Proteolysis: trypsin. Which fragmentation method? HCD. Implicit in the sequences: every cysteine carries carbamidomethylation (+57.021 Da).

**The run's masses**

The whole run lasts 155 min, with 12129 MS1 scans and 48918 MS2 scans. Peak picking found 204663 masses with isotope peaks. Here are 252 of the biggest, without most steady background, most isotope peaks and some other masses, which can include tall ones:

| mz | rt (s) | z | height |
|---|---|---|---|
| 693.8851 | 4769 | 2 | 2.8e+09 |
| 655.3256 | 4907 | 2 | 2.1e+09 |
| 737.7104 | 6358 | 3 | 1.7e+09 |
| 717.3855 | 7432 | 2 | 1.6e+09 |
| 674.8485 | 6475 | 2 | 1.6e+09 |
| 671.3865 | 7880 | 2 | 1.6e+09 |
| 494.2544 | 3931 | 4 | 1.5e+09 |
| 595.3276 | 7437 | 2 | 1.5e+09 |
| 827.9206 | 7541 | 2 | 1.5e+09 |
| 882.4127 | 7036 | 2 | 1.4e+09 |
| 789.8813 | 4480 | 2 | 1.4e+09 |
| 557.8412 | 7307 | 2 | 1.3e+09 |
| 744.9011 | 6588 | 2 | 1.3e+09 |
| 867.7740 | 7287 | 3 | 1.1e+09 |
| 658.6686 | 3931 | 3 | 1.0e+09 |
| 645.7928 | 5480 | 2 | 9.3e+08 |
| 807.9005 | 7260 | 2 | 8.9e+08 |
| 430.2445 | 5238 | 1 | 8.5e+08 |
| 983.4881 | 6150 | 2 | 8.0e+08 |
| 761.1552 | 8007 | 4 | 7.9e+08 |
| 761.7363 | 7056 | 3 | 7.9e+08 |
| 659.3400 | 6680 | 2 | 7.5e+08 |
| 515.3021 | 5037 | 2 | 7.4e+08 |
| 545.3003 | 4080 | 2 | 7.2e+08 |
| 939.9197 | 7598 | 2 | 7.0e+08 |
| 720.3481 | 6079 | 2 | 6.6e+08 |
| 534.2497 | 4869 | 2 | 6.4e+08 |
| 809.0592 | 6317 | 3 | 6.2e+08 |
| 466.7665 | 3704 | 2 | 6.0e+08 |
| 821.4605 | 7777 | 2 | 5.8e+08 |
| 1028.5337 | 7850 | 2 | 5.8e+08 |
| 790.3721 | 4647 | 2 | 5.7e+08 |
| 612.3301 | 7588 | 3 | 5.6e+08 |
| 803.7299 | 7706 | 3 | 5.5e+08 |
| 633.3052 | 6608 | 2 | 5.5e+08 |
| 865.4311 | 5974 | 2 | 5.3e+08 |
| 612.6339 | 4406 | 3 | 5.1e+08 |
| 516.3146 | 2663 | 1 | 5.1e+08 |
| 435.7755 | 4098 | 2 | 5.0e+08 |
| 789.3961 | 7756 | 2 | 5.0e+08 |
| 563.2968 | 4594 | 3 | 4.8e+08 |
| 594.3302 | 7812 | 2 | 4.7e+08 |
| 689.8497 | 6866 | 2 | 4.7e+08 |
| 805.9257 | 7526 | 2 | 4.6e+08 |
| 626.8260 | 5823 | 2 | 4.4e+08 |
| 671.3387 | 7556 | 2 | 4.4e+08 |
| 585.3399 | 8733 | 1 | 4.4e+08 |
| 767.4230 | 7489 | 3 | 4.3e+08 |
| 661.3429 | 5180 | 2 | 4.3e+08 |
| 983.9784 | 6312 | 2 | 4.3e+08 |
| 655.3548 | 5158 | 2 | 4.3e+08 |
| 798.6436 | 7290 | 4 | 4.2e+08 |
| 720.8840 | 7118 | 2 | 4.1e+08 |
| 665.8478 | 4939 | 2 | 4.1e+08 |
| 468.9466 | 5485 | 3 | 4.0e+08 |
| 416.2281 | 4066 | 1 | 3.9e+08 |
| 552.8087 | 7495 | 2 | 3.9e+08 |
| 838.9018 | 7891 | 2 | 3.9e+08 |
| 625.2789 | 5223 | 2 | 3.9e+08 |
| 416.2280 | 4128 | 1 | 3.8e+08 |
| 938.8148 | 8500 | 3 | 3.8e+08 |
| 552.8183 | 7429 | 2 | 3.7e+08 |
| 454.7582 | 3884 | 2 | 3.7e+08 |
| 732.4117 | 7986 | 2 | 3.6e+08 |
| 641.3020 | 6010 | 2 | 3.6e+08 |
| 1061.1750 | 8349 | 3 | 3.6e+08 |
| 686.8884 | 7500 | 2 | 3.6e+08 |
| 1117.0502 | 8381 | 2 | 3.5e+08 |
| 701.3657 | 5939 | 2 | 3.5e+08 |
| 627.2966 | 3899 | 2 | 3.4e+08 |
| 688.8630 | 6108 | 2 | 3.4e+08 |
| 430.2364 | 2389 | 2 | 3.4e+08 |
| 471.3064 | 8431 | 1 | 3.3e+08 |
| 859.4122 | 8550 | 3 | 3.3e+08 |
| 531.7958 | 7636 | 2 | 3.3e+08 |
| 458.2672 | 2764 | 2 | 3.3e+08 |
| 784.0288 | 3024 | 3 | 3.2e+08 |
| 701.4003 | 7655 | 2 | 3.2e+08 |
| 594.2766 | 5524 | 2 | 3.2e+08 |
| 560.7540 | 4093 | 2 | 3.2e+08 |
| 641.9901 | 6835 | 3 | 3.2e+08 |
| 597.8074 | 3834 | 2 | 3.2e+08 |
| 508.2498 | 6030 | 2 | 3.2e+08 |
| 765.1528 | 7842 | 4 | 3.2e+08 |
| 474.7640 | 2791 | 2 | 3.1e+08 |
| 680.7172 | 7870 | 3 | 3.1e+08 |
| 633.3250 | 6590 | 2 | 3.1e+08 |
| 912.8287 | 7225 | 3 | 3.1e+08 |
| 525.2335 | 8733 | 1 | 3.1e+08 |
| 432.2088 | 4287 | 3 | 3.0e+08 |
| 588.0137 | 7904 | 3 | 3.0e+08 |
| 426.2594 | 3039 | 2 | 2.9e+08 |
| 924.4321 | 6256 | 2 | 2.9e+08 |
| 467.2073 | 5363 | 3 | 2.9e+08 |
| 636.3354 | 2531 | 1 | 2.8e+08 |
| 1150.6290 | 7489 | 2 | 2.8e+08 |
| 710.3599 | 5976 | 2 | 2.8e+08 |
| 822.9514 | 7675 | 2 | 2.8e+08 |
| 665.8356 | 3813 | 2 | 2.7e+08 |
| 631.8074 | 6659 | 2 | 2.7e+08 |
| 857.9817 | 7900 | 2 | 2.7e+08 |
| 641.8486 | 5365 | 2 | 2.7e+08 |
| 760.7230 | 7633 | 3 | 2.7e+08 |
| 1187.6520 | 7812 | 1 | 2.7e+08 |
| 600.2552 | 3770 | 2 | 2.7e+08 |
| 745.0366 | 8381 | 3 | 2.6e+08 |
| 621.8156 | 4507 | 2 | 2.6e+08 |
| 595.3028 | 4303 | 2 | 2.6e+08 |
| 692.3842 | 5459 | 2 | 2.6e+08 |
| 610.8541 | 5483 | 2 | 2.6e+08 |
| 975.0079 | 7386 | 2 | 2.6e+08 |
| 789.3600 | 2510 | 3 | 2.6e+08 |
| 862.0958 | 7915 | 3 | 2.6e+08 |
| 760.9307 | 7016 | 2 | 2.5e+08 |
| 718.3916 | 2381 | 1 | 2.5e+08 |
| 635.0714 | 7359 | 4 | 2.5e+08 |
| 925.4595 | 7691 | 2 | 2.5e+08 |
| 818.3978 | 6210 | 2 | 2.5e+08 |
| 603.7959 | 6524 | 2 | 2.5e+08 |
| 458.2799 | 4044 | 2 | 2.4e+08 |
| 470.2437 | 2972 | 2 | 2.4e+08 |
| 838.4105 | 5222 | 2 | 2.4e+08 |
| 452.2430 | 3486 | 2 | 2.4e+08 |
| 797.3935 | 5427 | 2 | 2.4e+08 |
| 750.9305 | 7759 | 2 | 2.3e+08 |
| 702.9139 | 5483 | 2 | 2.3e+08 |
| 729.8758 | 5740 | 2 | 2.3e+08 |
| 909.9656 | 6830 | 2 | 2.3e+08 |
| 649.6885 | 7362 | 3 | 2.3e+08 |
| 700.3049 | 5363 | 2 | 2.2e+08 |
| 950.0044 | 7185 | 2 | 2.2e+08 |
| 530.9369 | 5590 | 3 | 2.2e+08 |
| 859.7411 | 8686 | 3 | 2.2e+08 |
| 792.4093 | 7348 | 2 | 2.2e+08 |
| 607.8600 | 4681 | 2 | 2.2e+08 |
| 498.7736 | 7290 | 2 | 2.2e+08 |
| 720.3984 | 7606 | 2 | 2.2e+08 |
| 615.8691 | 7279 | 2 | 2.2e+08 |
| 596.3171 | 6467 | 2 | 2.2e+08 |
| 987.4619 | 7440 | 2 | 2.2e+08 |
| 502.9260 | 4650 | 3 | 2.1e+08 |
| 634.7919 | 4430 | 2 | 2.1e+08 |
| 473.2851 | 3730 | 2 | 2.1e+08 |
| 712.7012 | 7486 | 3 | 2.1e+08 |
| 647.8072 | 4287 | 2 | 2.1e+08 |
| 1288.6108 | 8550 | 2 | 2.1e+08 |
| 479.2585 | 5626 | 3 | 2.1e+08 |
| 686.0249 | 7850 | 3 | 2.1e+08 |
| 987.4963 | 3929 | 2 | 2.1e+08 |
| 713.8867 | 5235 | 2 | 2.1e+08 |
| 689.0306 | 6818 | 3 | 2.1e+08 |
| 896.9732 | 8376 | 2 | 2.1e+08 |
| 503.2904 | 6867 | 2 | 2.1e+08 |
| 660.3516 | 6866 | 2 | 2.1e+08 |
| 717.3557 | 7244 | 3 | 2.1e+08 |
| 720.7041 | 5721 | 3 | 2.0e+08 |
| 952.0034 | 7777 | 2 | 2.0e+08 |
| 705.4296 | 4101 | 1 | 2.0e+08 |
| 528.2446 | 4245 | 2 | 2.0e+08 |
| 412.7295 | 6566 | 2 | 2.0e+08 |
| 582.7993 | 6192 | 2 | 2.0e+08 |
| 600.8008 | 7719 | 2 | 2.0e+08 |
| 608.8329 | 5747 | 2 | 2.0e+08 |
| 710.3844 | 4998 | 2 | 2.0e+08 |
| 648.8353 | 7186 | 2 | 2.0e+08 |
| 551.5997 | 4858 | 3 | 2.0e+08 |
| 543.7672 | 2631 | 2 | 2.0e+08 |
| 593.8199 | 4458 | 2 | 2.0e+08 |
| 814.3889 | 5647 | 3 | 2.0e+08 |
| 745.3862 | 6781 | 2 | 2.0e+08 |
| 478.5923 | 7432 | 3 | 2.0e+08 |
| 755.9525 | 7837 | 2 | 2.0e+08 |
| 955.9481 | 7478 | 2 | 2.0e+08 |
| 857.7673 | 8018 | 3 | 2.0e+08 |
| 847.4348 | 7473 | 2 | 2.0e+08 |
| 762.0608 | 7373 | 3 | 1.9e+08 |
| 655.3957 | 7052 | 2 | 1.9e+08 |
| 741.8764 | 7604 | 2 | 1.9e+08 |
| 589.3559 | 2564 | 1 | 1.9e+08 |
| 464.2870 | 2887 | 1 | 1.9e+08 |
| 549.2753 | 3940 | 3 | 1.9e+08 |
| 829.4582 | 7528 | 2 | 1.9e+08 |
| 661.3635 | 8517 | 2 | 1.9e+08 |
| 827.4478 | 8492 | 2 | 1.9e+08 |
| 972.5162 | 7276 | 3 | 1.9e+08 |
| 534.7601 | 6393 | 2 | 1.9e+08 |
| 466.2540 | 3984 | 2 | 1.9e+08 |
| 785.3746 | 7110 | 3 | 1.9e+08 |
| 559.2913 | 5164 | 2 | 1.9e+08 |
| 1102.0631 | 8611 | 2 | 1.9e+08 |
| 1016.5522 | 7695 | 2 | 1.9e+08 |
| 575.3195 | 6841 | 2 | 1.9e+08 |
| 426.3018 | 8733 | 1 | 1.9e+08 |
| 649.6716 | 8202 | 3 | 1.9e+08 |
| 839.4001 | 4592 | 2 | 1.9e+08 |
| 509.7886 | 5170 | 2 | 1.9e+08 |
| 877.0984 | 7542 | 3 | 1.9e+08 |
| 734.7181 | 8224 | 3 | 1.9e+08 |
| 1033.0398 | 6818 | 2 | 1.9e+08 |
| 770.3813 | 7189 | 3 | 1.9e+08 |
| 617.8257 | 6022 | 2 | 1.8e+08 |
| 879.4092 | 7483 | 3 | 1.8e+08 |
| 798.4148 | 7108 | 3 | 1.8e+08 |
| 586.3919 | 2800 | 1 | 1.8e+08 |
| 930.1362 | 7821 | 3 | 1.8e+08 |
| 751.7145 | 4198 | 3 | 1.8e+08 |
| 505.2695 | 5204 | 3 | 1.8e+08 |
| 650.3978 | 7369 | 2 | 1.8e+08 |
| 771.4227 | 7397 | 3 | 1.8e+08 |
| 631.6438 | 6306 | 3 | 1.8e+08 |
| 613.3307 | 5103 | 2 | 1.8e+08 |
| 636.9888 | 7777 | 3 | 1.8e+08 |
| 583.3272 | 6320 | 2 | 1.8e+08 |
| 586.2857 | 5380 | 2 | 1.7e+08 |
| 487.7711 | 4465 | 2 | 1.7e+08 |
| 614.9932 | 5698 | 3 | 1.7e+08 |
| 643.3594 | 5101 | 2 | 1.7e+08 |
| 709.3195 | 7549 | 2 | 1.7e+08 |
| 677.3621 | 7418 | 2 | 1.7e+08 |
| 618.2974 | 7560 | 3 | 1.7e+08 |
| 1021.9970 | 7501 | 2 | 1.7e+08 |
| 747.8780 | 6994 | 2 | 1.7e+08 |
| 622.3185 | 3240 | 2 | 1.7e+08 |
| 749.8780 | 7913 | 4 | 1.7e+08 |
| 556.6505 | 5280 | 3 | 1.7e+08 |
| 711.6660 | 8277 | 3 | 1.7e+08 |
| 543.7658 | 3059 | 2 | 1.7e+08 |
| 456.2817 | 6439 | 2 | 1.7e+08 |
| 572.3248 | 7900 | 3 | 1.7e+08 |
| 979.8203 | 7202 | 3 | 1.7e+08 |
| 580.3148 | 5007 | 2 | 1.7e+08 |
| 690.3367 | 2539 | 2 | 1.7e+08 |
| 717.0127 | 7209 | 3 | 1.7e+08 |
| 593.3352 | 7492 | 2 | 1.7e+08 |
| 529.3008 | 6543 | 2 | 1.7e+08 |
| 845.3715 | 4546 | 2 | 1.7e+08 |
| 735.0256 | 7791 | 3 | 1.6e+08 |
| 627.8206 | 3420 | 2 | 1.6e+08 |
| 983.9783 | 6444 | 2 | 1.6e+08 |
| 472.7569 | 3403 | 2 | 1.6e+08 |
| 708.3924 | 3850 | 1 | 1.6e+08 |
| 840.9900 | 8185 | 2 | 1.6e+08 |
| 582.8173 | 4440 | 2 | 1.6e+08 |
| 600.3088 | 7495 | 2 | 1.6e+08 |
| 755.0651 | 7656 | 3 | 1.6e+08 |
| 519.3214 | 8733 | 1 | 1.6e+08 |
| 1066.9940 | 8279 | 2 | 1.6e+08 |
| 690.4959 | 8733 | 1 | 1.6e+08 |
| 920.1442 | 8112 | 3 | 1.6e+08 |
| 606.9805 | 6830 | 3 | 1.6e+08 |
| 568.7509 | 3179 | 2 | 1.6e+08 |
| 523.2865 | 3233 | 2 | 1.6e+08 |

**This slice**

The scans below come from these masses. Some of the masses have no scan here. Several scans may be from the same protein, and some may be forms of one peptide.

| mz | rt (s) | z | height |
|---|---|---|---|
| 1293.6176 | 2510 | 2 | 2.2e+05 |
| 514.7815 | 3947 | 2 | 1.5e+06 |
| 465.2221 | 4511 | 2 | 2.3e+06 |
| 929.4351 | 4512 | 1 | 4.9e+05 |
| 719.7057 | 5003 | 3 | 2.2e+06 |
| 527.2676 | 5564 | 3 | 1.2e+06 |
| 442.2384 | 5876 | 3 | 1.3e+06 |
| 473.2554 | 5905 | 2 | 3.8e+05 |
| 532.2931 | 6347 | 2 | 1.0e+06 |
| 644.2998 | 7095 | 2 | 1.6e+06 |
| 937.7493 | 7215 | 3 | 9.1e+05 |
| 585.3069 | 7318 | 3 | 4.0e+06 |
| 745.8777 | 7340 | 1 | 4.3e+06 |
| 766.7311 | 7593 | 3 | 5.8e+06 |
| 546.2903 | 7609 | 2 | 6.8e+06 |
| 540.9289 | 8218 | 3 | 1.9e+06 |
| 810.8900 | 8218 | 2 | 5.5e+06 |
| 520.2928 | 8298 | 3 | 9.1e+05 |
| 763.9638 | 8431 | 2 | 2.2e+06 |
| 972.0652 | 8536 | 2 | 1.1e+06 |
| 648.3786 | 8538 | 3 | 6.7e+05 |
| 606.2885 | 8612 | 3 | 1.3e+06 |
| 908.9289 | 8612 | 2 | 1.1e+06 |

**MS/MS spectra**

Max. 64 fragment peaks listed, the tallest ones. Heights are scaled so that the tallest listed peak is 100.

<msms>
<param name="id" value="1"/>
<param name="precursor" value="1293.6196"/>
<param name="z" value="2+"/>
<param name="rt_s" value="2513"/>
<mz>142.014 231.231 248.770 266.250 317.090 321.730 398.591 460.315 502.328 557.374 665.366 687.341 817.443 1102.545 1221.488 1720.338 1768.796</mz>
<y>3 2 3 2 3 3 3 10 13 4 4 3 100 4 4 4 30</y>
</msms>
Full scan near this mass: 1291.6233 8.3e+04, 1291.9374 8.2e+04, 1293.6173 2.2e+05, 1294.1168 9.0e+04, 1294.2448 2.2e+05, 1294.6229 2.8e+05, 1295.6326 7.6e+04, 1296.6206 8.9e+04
Fragment ions: nothing assigned
Ranking: none found

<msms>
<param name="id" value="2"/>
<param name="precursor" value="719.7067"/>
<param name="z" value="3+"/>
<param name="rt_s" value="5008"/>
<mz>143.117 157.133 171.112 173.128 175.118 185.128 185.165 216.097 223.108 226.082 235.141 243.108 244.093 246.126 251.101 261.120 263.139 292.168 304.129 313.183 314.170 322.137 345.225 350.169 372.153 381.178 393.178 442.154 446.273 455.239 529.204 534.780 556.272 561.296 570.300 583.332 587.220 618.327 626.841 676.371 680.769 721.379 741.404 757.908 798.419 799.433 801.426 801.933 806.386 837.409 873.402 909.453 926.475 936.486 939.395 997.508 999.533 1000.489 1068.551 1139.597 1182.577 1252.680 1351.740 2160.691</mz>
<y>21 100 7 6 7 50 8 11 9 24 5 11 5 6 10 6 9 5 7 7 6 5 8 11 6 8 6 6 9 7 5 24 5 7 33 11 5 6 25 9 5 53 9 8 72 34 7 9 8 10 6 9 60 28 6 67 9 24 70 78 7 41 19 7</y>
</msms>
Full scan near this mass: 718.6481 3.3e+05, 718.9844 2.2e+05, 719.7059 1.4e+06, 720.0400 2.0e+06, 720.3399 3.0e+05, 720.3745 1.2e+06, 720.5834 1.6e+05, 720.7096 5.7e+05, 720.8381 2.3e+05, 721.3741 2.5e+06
Fragment ions:
157.133	a2
1139.597	y12
798.419	y8
1068.551	y11
997.508	y10
926.475	y9
185.128	b2
1252.680	y13
570.300	y12++
626.841	y13++
226.082	internal-EN-H2O
534.780	y11++
143.117	internal-GL-CO
1351.740	y14
216.097	internal-QS
350.169	internal-SYV
583.332	y5
243.108	internal-NQ
251.101	internal-SY
741.404	y7
263.139	internal-YV
676.371	y14++
801.933	y16++ 13C
223.108	internal-SY-CO
909.453	y9-NH3
446.273	y4
757.908	y15++
345.225	y3
175.118	y1
561.296	y12-H2O++
171.112	internal-GL
801.426	y16++
314.170	b3
372.153	internal-ENQ
618.327	y13-NH3++
556.272	b5
244.093	internal-EN
292.168	y5++
Ranking:
1) AIENQSYVIAAAQGGTHTGLR | 0.99

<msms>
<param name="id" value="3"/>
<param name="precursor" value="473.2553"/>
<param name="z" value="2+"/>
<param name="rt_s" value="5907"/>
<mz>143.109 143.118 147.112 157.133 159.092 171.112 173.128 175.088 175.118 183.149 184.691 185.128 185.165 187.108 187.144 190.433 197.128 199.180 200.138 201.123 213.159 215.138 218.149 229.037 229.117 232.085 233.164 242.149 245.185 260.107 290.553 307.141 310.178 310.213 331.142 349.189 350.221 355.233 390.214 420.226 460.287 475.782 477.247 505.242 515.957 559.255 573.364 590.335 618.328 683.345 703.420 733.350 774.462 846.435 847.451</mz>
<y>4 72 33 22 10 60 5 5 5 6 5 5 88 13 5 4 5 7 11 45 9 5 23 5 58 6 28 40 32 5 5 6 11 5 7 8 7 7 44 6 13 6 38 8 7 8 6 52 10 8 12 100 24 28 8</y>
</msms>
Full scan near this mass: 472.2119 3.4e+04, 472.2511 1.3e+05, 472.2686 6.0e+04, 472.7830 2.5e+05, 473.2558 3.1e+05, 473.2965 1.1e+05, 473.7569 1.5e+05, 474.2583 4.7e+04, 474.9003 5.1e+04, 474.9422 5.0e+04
Fragment ions:
733.350	y6
185.165	a2
390.214	y3
147.112	y1
846.435	y7
310.178	b3-H2O
618.328	y5
159.092	imm W
213.159	b2
505.242	y4
Ranking:
1) VIDIDGWK | 0.99

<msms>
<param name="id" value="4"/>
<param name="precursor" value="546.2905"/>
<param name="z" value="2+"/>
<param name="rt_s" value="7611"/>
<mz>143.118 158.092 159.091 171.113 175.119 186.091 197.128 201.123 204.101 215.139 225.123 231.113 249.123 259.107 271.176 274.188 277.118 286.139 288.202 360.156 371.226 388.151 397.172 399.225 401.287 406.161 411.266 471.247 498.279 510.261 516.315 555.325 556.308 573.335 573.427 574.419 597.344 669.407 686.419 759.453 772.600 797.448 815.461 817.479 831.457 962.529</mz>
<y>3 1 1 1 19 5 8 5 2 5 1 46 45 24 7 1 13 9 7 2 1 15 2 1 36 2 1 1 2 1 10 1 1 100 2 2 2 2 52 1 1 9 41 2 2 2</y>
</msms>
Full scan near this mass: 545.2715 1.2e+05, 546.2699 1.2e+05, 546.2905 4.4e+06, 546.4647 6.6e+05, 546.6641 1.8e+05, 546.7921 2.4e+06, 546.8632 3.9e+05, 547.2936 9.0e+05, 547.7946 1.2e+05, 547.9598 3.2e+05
Fragment ions:
573.335	y5
686.419	y6
249.123	a2
815.461	y7
401.287	y3
259.107	b2-H2O
175.119	y1
388.151	b3-H2O
277.118	b2
516.315	y4
286.139	internal-IGD
797.448	y7-H2O
288.202	y2
271.176	y2-NH3
143.118	internal-IG-CO
406.161	b3
962.529	y8
556.308	y5-NH3
171.113	internal-IG
555.325	y5-H2O
399.225	y7-H2O++
158.092	y1-NH3
Ranking:
1) EFEIGDILR | 0.99

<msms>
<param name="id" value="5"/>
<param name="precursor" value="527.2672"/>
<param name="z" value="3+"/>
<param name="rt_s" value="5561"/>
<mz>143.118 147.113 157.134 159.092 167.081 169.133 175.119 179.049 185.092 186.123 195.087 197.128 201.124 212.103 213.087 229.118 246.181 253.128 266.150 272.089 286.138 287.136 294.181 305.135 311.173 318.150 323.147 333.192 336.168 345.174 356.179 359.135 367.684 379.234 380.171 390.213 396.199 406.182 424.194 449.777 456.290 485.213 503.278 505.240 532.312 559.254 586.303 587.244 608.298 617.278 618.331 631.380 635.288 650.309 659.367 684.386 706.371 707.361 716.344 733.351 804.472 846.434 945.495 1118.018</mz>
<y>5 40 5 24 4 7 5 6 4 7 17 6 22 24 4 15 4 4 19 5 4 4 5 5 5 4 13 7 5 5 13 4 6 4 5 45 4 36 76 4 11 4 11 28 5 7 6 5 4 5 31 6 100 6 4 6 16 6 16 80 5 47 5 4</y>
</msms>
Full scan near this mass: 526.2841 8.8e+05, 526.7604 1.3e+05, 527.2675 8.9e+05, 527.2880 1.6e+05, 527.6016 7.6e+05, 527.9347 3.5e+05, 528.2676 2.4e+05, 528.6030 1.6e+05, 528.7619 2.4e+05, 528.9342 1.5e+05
Against scan 3, this peptide measures about 634.28 Da heavier. Shared peaks include scan 3's y1, y3, y4, y5, y6 and y7.
Fragment ions:
635.288	b6
733.351	y6
424.194	b4
846.434	y7
390.213	y3
147.113	y1
406.182	b4-H2O
618.331	y5
505.240	y4
212.103	internal-PN
159.092	imm W
201.124	internal-ID-CO
195.087	b2
716.344	b7-H2O
229.118	internal-ID
323.147	b3
333.192	y2
367.684	b7++
945.495	y8
617.278	b6-H2O
305.135	b3-H2O
311.173	internal-PNV
359.135	internal-DGW
286.138	internal-IDG
318.150	b6++
396.199	a4
287.136	internal-GQT
Ranking:
1) HGQTPNVIDIDGWK | 0.99

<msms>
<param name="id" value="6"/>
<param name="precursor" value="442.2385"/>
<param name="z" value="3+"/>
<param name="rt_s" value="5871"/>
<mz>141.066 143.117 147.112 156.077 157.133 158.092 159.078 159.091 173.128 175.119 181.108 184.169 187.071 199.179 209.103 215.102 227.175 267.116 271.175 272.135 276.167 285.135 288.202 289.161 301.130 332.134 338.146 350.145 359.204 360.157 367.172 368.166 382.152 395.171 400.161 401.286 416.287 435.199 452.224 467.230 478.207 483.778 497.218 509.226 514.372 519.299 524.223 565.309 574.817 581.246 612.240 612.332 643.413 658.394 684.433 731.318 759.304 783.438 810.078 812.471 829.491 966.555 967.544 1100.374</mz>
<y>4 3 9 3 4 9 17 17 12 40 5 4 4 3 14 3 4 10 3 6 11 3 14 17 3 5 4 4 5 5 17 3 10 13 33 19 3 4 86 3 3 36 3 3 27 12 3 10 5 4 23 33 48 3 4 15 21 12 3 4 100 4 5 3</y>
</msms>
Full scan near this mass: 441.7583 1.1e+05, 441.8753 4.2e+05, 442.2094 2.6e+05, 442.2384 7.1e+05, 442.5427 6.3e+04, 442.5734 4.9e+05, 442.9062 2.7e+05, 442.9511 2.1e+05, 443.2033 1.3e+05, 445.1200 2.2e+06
Fragment ions:
829.491	y6
643.413	y5
175.119	y1
483.778	y7++
612.332	y10++
514.372	y4
401.286	y3
159.091	imm W
159.078	b2
209.103	internal-AH
288.202	y2
395.171	internal-GEAH
519.299	y8++
158.092	y1-NH3
181.108	internal-AH-CO
574.817	y9-H2O++
812.471	y6-NH3
966.555	y7
338.146	internal-EAH
187.071	internal-GE
227.175	internal-IL
141.066	b2-H2O
478.207	b5-H2O
199.179	internal-IL-CO
271.175	y2-NH3
524.223	internal-EAHW
Ranking:
1) TGEAHWEILLR | 0.99
Likely co-fragmented peptide: DFHPDFIYNR (3+), giving y2 289.161, b3 400.161, y3 452.224, b4 497.218, y4 565.309, b5 612.240

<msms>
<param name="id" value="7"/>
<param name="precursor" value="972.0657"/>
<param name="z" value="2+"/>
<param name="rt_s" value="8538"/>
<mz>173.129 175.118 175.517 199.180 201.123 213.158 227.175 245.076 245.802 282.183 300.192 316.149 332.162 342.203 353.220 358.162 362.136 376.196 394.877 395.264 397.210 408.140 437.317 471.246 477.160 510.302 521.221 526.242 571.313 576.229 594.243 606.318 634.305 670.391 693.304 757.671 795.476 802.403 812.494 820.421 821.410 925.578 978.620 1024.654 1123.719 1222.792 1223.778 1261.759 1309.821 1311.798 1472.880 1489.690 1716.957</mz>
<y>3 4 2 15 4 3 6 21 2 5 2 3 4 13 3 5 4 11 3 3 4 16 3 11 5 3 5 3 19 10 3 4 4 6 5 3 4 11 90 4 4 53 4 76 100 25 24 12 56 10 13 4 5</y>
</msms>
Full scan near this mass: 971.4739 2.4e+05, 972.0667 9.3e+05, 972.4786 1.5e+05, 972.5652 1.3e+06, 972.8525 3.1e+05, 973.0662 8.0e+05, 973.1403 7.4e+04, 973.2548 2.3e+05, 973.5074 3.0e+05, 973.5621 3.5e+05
Fragment ions:
1123.719	y11
812.494	y8
1024.654	y10
1309.821	y13
925.578	y9
1222.792	y12
245.076	internal-DE
408.140	internal-DEY
199.180	a2
1472.880	y14
342.203	b3
471.246	b4
802.403	b7-H2O
376.196	y4
227.175	b2
358.162	internal-IDE
1716.957	y16
521.221	internal-IDEY
606.318	a5
175.118	y1
795.476	y8-NH3
820.421	b7
634.305	b5
213.158	internal-VL
Ranking:
1) LIDEYSVVVLPLLLGSGR | 0.99

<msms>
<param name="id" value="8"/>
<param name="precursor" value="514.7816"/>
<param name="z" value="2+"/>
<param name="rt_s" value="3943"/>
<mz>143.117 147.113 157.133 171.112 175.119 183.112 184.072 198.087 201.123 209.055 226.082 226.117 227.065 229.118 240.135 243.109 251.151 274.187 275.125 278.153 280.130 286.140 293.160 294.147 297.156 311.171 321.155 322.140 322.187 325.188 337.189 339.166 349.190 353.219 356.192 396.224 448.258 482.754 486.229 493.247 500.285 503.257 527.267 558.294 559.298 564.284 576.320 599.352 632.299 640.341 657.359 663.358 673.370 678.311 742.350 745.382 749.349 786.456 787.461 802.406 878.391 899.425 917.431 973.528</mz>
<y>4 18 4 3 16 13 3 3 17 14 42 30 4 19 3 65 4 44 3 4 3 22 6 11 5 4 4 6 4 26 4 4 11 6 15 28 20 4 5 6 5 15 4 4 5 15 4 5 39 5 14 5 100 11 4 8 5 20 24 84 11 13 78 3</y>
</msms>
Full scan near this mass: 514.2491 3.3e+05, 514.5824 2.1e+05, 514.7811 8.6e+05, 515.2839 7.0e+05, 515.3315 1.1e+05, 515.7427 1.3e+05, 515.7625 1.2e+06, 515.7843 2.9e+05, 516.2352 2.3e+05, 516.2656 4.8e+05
Fragment ions: nothing assigned
Ranking: no confident match
Part of the spectrum fits: IDGLENDVR (2+), giving y1 175.119, b2 229.118, y2 274.187, b3 286.140, y4 503.257, y5 632.299, y6 745.382, y7 802.406, y8 917.431

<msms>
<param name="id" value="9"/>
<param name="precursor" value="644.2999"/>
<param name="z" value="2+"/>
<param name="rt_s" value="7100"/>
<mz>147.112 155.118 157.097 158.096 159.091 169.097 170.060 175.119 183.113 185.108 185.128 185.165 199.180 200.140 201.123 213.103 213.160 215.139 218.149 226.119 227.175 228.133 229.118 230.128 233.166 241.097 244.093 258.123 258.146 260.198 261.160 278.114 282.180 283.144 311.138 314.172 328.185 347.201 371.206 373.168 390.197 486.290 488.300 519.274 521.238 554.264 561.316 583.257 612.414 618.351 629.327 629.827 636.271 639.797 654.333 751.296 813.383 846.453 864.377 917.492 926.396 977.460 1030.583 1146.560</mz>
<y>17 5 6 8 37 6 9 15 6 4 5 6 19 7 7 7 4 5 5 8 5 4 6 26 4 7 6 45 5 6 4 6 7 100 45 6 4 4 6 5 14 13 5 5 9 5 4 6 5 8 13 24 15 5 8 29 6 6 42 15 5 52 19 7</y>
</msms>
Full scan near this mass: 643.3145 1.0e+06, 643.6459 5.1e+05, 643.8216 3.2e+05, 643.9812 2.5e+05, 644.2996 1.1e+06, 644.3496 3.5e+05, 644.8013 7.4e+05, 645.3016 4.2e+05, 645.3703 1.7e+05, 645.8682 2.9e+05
Fragment ions:
283.144	a2
977.460	y8
311.138	b2
864.377	y7
751.296	y6
199.180	internal-LL-CO
147.112	y1
636.271	y5
390.197	y3
521.238	y4
201.123	internal-LD-CO
244.093	internal-NE
229.118	internal-LD
258.146	y2-H2O
373.168	y3-NH3
227.175	internal-LL
261.160	internal-FL
233.166	internal-FL-CO
Ranking:
1) YFLLDDMNEK | 0.99
Likely co-fragmented peptide: WALAEVVETAKA (2+), giving y2 218.149, b2 258.123, b3 371.206, y5 519.274, y8 846.453, y9 917.492, y10 1030.583

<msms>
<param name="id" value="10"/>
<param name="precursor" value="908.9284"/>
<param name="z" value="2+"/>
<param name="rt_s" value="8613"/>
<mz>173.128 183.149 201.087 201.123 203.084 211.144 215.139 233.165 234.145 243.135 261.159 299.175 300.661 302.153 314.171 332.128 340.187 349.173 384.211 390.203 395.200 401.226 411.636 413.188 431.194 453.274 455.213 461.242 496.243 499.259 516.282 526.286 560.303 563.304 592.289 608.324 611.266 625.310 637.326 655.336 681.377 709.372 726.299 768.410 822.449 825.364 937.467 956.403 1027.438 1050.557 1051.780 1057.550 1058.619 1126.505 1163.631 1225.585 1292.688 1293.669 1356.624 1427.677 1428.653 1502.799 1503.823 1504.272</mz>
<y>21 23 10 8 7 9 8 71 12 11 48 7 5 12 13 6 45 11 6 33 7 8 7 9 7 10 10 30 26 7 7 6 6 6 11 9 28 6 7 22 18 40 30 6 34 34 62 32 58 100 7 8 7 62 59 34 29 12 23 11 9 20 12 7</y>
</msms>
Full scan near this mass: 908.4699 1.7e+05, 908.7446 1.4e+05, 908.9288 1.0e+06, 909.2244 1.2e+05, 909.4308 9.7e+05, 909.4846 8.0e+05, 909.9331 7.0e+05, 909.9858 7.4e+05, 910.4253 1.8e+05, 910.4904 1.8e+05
Fragment ions:
233.165	a2
1126.505	y10
1027.438	y9
261.159	b2
1225.585	y11
825.364	y7
390.203	b3
956.403	y8
726.299	y6
461.242	b4
611.266	y5
496.243	y4
1356.624	y12
314.171	internal-LEA
234.145	y2
302.153	internal-AMV
1427.677	y13
243.135	internal-LE
592.289	b5
349.173	y3
201.087	internal-EA
215.139	internal-LE-CO
401.226	internal-AMVV
431.194	internal-EAMV
203.084	internal-AM
332.128	internal-EAM
Ranking:
1) FLEAMVVAMVDDFDSK | 0.99

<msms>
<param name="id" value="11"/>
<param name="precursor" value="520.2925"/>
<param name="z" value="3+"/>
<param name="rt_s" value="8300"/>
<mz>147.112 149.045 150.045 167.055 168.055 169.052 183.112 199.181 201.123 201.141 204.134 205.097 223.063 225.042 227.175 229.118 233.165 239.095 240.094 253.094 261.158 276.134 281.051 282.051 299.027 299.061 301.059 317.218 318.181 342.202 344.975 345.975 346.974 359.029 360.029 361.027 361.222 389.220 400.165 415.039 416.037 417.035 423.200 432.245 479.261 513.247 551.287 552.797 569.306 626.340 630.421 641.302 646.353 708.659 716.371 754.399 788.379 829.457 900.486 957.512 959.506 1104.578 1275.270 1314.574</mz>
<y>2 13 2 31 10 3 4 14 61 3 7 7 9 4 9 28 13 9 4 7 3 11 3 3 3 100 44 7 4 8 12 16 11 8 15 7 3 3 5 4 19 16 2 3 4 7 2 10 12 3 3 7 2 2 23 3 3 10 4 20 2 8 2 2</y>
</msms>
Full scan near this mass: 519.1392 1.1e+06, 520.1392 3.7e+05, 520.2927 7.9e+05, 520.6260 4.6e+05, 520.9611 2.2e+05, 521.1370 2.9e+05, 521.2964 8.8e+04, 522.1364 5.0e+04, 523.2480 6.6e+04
Fragment ions:
201.123	a2
229.118	b2
716.371	y6
957.512	y9
569.306	y5
276.134	internal-FGA
829.457	y7
552.797	y10++
1104.578	y10
342.202	b3
513.247	internal-IFHD
317.218	y3
204.134	y2
479.261	y9++
318.181	internal-LFG
900.486	y8
432.245	y4
389.220	internal-LFGA
551.287	y5-H2O
147.112	y1
423.200	internal-HDIG
Ranking:
1) DLLLFGAIFHDIGK | 0.99

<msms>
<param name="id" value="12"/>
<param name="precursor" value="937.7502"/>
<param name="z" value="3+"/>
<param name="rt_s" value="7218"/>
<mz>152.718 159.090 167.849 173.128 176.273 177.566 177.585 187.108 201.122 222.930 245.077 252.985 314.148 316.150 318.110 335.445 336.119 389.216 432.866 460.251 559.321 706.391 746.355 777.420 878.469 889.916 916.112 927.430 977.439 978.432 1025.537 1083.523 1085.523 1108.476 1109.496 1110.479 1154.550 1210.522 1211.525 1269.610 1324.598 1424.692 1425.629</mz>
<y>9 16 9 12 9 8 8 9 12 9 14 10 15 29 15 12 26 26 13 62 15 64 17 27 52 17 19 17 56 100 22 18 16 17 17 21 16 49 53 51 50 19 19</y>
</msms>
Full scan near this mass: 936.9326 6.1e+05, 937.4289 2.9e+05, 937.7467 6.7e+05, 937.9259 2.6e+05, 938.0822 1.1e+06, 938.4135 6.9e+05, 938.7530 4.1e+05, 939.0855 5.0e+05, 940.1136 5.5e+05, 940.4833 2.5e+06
Fragment ions:
706.391	y7
460.251	y5
878.469	y9
1269.610	y12
316.150	b3
777.420	y8
389.216	y4
1025.537	y10
159.090	imm W
559.321	y6
314.148	internal-AGNA
201.122	b2
173.128	a2
Ranking:
1) ISDMSWAHNQEQDDEFTAFVAGNAK | 0.90

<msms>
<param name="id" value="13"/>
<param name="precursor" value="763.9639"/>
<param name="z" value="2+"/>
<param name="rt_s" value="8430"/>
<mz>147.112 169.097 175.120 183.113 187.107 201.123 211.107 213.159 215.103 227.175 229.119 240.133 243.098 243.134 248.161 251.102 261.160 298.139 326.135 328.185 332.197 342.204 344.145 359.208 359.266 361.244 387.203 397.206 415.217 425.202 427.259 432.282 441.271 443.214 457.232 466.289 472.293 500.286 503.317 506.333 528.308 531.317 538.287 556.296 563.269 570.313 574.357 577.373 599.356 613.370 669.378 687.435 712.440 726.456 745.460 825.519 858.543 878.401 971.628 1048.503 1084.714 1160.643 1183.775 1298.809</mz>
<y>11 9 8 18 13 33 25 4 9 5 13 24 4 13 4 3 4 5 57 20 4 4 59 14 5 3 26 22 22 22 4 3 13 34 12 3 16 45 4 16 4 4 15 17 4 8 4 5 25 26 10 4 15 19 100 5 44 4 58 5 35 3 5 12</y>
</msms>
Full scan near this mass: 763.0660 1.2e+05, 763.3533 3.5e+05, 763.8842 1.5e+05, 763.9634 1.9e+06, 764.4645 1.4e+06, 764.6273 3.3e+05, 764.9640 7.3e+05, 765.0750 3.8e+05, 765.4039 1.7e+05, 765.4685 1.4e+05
Fragment ions:
745.460	y7
344.145	b3
971.628	y9
326.135	b3-H2O
500.286	internal-PAAFL
858.543	y8
1084.714	y10
443.214	b4
201.123	a2
387.203	internal-PAAF
211.107	b2-H2O
599.356	internal-PAAFLV
240.133	internal-PAA
425.202	b4-H2O
415.217	a4
328.185	internal-DVI
556.296	b5
506.333	y4
538.287	b5-H2O
229.119	b2
441.271	internal-DVIL
187.107	internal-VD-CO
1298.809	y12
147.112	y1
669.378	b6
169.097	internal-PA
215.103	internal-VD
577.373	y5
359.266	y3
227.175	internal-IL
1183.775	y11
261.160	internal-FL
213.159	internal-VI
332.197	internal-AFL
Ranking:
1) EVDVILLPAAFLVK | 0.99

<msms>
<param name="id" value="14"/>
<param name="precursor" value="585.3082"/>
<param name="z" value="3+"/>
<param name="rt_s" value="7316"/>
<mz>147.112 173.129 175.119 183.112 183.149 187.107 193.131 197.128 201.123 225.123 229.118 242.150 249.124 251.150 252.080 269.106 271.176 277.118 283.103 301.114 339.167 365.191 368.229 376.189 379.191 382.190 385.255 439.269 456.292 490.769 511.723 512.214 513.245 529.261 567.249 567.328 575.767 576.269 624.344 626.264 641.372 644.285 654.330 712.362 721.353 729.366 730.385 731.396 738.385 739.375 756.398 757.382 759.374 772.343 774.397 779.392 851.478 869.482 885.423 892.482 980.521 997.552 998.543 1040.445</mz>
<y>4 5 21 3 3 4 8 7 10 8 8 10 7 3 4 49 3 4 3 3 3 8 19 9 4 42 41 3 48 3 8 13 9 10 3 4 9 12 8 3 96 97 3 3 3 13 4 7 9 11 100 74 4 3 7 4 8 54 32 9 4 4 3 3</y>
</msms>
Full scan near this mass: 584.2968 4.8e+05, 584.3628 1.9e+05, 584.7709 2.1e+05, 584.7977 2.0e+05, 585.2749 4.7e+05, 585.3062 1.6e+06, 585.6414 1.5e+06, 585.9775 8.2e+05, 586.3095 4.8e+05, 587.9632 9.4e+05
Fragment ions:
756.398	y7
644.285	b5
641.372	y6
869.482	y8
269.106	b2
456.292	y4
382.190	b3
385.255	y3
885.423	b7
175.119	y1
368.229	y3-NH3
739.375	y7-NH3
529.261	b4
201.123	internal-DI-CO
242.150	internal-IQ
513.245	internal-HLFD
738.385	y7-H2O
376.189	internal-LFD
193.131	y3++
851.478	y8-H2O
624.344	y6-NH3
229.118	internal-DI
567.328	y5-NH3
379.191	b6++
439.269	y4-NH3
301.114	internal-DGQ
251.150	internal-HL
271.176	y2-NH3
Ranking:
1) MHLFDIQLDGQAPLR | 0.99

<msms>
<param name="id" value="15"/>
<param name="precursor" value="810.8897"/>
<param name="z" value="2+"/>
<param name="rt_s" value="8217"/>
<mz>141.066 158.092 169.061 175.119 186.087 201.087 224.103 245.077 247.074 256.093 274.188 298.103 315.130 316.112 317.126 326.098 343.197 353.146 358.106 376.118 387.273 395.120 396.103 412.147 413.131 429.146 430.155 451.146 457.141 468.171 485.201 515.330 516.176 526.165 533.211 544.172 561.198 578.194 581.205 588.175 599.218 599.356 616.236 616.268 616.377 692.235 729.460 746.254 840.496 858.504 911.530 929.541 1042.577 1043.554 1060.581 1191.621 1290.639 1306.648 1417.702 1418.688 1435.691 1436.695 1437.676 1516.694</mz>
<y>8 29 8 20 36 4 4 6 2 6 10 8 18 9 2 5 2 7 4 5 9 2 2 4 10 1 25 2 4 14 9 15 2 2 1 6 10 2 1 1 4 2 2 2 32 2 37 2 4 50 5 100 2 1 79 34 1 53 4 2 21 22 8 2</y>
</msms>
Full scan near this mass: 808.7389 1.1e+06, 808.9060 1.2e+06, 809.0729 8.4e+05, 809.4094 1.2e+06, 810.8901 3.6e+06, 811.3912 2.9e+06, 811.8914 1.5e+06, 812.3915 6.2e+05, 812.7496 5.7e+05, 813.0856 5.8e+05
Fragment ions:
929.541	y8
1060.581	y9
1306.648	y11
858.504	y7
729.460	y6
186.087	b2
1191.621	y10
616.377	y5
158.092	a2
430.155	b4
1436.695	y12 13C
1435.691	y12
175.119	y1
315.130	b3
515.330	y4
413.131	b4-NH3
561.198	b5
274.188	y2
316.112	internal-AED
387.273	y3
169.061	b2-NH3
298.103	b3-NH3
245.077	internal-ED
544.172	b5-NH3
376.118	internal-EDM
911.530	y8-H2O
412.147	b4-H2O
358.106	internal-EDM-H2O
201.087	internal-AE
840.496	y7-H2O
1042.577	y9-H2O
247.074	internal-DM
746.254	b7-NH3
343.197	internal-LTQ
599.356	y5-NH3
692.235	b6
1043.554	y9-NH3
Ranking:
1) NAEDMMAELTQLVR | 0.99

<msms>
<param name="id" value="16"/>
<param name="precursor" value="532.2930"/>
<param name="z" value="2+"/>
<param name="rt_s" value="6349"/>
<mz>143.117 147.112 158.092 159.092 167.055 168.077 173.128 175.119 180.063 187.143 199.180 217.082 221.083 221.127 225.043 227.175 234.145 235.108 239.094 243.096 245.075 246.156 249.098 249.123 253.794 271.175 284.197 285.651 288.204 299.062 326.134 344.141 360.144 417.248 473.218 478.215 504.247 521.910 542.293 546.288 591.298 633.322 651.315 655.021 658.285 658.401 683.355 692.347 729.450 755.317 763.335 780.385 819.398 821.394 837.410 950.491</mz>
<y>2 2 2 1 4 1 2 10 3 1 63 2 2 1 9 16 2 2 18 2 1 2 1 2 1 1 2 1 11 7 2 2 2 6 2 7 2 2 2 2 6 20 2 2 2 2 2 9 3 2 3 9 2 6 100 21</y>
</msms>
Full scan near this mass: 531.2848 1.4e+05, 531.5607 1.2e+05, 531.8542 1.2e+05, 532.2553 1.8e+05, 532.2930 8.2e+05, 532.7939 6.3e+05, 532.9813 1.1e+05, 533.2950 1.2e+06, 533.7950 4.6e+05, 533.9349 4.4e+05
Fragment ions:
837.410	y7
199.180	a2
950.491	y8
633.322	y5
227.175	b2
288.204	y2
175.119	y1
780.385	y6
417.248	y3
284.197	b3
546.288	y4
217.082	internal-SE
158.092	y1-NH3
819.398	y7-H2O
235.108	internal-FS
271.175	y2-NH3
Ranking:
1) ILGFSEELR | 0.99

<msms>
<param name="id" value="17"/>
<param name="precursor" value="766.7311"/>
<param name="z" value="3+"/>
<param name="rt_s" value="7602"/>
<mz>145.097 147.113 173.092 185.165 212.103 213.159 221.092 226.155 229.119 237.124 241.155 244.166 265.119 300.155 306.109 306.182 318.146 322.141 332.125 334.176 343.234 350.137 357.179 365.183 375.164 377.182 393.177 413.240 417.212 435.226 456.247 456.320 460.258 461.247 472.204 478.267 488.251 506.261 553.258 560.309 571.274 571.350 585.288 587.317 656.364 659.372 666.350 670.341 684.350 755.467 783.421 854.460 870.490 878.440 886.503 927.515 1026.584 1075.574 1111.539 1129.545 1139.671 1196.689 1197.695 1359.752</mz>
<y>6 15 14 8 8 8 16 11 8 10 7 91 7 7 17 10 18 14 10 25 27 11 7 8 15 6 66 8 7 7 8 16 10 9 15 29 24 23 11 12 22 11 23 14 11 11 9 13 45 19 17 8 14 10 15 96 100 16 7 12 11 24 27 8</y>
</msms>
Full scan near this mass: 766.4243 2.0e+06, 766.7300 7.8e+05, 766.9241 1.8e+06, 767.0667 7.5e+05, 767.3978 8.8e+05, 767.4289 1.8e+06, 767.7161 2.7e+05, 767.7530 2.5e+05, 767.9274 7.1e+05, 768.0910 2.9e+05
Fragment ions:
147.113	y1
886.503	y9
560.309	y5
1129.545	b10
659.372	y6
1111.539	b10-H2O
Ranking:
1) ETYGHSLIIDPWGAVVGQVEK | 0.70
Likely co-fragmented peptide: ATYGIVGDALDIVPK (2+), giving b2 173.092, y2 244.166, y3 343.234, b4 393.177, y4 456.320, b5 506.261, y7 755.467, y8 870.490, y9 927.515, y10 1026.584, y11 1139.671, y12 1196.689, y13 1359.752

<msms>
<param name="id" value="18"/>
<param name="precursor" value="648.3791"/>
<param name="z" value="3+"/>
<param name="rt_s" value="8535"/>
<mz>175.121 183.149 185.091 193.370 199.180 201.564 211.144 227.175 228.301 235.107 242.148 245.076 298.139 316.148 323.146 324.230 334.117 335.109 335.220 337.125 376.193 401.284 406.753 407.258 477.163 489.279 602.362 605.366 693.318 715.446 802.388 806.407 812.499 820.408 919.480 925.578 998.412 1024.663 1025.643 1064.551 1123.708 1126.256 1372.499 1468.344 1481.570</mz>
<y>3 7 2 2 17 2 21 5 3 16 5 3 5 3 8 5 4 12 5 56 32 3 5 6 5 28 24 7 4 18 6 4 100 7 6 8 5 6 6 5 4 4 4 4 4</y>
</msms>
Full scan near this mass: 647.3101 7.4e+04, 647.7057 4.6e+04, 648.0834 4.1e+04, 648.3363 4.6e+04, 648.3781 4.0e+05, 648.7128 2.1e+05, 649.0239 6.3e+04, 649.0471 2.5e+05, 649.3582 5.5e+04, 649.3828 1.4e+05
The same neutral mass as scan 7, at another charge and at about the same time. Recurring here: that scan's b2, b7, y1, y4, y8, y9, y10 and y11.
Fragment ions:
812.499	y8
376.193	y4
489.279	y5
602.362	y6
211.144	internal-LP
715.446	y7
199.180	a2
925.578	y9
183.149	internal-LP-CO
820.408	b7
919.480	b8
802.388	b7-H2O
1024.663	y10
227.175	b2
406.753	y8++
324.230	internal-LPL
1123.708	y11
175.121	y1
245.076	internal-DE
Ranking:
1) LIDEYSVVVLPLLLGSGR | 0.99

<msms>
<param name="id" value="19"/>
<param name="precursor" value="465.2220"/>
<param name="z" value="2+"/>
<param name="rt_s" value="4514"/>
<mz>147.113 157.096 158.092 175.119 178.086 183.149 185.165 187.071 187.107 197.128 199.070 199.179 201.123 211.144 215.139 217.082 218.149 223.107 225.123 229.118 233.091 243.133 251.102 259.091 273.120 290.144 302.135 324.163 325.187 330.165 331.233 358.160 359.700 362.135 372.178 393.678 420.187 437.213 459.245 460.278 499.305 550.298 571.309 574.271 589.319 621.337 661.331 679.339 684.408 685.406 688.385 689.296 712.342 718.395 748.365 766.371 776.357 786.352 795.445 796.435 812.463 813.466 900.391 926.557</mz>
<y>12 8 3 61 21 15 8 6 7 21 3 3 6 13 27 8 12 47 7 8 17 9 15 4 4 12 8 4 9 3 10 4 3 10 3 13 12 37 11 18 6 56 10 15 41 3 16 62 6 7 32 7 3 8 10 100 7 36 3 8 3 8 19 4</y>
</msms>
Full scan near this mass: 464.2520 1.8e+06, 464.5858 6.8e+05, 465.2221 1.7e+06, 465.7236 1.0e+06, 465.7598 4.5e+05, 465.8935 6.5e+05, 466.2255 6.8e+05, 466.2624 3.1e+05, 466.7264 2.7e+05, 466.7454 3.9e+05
Fragment ions:
766.371	y6
679.339	y5
175.119	y1
550.298	y4
223.107	a2
437.213	y3
233.091	b2-H2O
661.331	y5-H2O
251.102	b2
420.187	y3-NH3
290.144	y2
748.365	y6-H2O
362.135	b3-H2O
217.082	internal-SE
273.120	y2-NH3
199.070	internal-SE-H2O
330.165	internal-SEL
158.092	y1-NH3
Ranking:
1) YSELFDR | 0.99
Likely co-fragmented peptide: ELVEELAK (2+), giving y1 147.113, y2 218.149, b2 243.133, y3 331.233, y4 460.278, y5 589.319, y6 688.385

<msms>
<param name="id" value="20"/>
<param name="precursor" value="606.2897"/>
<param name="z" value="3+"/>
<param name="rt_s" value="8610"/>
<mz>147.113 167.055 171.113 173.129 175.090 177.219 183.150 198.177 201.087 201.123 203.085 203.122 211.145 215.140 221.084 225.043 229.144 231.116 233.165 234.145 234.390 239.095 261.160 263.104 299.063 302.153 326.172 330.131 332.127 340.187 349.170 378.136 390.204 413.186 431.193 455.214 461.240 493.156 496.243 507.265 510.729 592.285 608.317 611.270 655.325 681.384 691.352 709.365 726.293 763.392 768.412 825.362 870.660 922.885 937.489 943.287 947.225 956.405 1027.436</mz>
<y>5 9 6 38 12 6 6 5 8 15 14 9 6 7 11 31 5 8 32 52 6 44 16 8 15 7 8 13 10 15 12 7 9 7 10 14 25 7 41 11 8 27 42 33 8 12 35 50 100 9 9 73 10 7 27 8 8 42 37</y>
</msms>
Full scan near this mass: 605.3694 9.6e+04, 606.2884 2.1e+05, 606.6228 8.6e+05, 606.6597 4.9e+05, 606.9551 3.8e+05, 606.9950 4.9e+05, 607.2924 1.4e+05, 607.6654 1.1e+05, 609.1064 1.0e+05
Same neutral mass as scan 10, in a different charge state and at about the same time. The peaks in common include scan 10's y2, y3, y4, y5, y6, y7, y8 and y9.
Fragment ions:
726.293	y6
825.362	y7
234.145	y2
956.405	y8
496.243	y4
1027.436	y9
691.352	b6
611.270	y5
233.165	a2
592.285	b5
461.240	b4
261.160	b2
203.085	internal-AM
330.131	internal-VDD
175.090	y3++
349.170	y3
431.193	internal-EAMV
332.127	internal-EAM
390.204	b3
203.122	internal-MV-CO
201.087	internal-EA
263.104	internal-DF
231.116	internal-MV
493.156	internal-DDFD
413.186	y7++
302.153	internal-AMV
171.113	internal-VA
147.113	y1
Ranking:
1) FLEAMVVAMVDDFDSK | 0.99

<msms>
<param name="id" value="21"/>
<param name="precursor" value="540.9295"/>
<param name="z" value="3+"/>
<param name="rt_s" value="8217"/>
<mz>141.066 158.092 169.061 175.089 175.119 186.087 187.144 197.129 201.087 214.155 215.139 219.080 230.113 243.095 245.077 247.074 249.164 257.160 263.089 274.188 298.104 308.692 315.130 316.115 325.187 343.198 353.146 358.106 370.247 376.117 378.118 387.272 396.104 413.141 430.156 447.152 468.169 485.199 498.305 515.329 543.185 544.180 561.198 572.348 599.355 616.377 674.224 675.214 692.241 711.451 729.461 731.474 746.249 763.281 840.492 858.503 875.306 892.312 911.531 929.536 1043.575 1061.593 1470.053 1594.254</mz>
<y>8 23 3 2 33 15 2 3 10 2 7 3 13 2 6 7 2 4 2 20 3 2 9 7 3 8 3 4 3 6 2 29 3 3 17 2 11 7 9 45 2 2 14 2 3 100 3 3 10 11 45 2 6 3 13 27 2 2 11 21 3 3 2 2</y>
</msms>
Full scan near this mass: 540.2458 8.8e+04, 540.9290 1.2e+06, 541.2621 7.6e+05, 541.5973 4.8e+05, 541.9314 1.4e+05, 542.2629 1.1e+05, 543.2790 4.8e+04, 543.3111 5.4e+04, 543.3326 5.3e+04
Same neutral mass as scan 15, at another charge and at about the same time. The peaks in common include scan 15's y1, y2, y3, y4, y5, y6, y7 and y8.
Fragment ions:
616.377	y5
515.329	y4
729.461	y6
175.119	y1
387.272	y3
858.503	y7
158.092	a2
929.536	y8
274.188	y2
430.156	b4
186.087	b2
561.198	b5
840.492	y7-H2O
230.113	internal-TQ
911.531	y8-H2O
711.451	y6-H2O
201.087	internal-AE
692.241	b6
315.130	b3
498.305	y4-NH3
343.198	internal-LTQ
316.115	internal-AED
215.139	internal-LT
247.074	internal-DM
376.117	internal-EDM
245.077	internal-ED
746.249	b7-NH3
358.106	internal-EDM-H2O
257.160	y2-NH3
197.129	internal-LT-H2O
169.061	b2-NH3
298.104	b3-NH3
675.214	b6-NH3
370.247	y3-NH3
325.187	internal-LTQ-H2O
599.355	y5-NH3
219.080	internal-DM-CO
674.224	b6-H2O
763.281	b7
187.144	internal-LT-CO
892.312	b8
447.152	internal-AEDM
378.118	internal-DMM
543.185	b5-H2O
263.089	internal-MM
308.692	y5++
Ranking:
1) NAEDMMAELTQLVR | 0.99

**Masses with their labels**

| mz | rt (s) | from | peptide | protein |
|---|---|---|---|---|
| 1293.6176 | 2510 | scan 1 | unassigned | - |
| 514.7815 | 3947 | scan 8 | unassigned | - |
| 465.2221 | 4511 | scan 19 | YSELFDR | HD-hydrolase domain containing protein (Q6MIN6) |
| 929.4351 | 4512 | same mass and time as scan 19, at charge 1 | YSELFDR | HD-hydrolase domain containing protein (Q6MIN6) |
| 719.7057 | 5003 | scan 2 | AIENQSYVIAAAQGGTHTGLR | Putative amidohydrolase (Q6MPB5) |
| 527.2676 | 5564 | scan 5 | HGQTPNVIDIDGWK | Putative amidohydrolase (Q6MPB5) |
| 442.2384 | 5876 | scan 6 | TGEAHWEILLR | Putative amidohydrolase (Q6MPB5) |
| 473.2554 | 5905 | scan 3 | VIDIDGWK | Putative amidohydrolase (Q6MPB5) |
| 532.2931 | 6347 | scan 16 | ILGFSEELR | HD-hydrolase domain containing protein (Q6MIN6) |
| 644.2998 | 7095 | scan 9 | YFLLDDMNEK | HD-hydrolase domain containing protein (Q6MIN6) |
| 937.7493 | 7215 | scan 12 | ISDMSWAHNQEQDDEFTAFVAGNAK | Putative secreted protein (Q6MQX9) |
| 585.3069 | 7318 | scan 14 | MHLFDIQLDGQAPLR | Putative amidohydrolase (Q6MPB5) |
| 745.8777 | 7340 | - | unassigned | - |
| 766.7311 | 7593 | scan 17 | ETYGHSLIIDPWGAVVGQVEK (uncertain) | Putative amidohydrolase (Q6MPB5), if the peptide is right |
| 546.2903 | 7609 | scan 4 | EFEIGDILR | HD-hydrolase domain containing protein (Q6MIN6) |
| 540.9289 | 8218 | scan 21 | NAEDMMAELTQLVR | HD-hydrolase domain containing protein (Q6MIN6) |
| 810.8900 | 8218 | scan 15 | NAEDMMAELTQLVR | HD-hydrolase domain containing protein (Q6MIN6) |
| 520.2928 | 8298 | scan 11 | DLLLFGAIFHDIGK | HD-hydrolase domain containing protein (Q6MIN6) |
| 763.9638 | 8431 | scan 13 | EVDVILLPAAFLVK | Putative amidohydrolase (Q6MPB5) |
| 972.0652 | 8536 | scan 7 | LIDEYSVVVLPLLLGSGR | Putative secreted protein (Q6MQX9) |
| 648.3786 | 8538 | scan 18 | LIDEYSVVVLPLLLGSGR | Putative secreted protein (Q6MQX9) |
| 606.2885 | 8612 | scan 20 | FLEAMVVAMVDDFDSK | HD-hydrolase domain containing protein (Q6MIN6) |
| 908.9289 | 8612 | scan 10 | FLEAMVVAMVDDFDSK | HD-hydrolase domain containing protein (Q6MIN6) |

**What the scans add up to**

- Scans 2, 3, 5, 6, 13 and 14: 6 peptides of Putative amidohydrolase (Bd0943, Q6MPB5). These scans cover residues 115-129, 136-149, 171-195 and 198-218 of its 276 residues. Scan 17 may belong here too.
- Scans 4, 9, 10, 11, 15, 16, 19, 20 and 21: 7 peptides of HD-hydrolase domain containing protein (Bd3117, Q6MIN6). These scans cover residues 61-69, 108-121, 186-199, 235-243, 267-282 and 303-319 of its 320 residues.
- Scans 7, 12 and 18: 2 peptides of Putative secreted protein (Bd0323, Q6MQX9). These scans cover residues 42-66 and 160-177 of its 216 residues.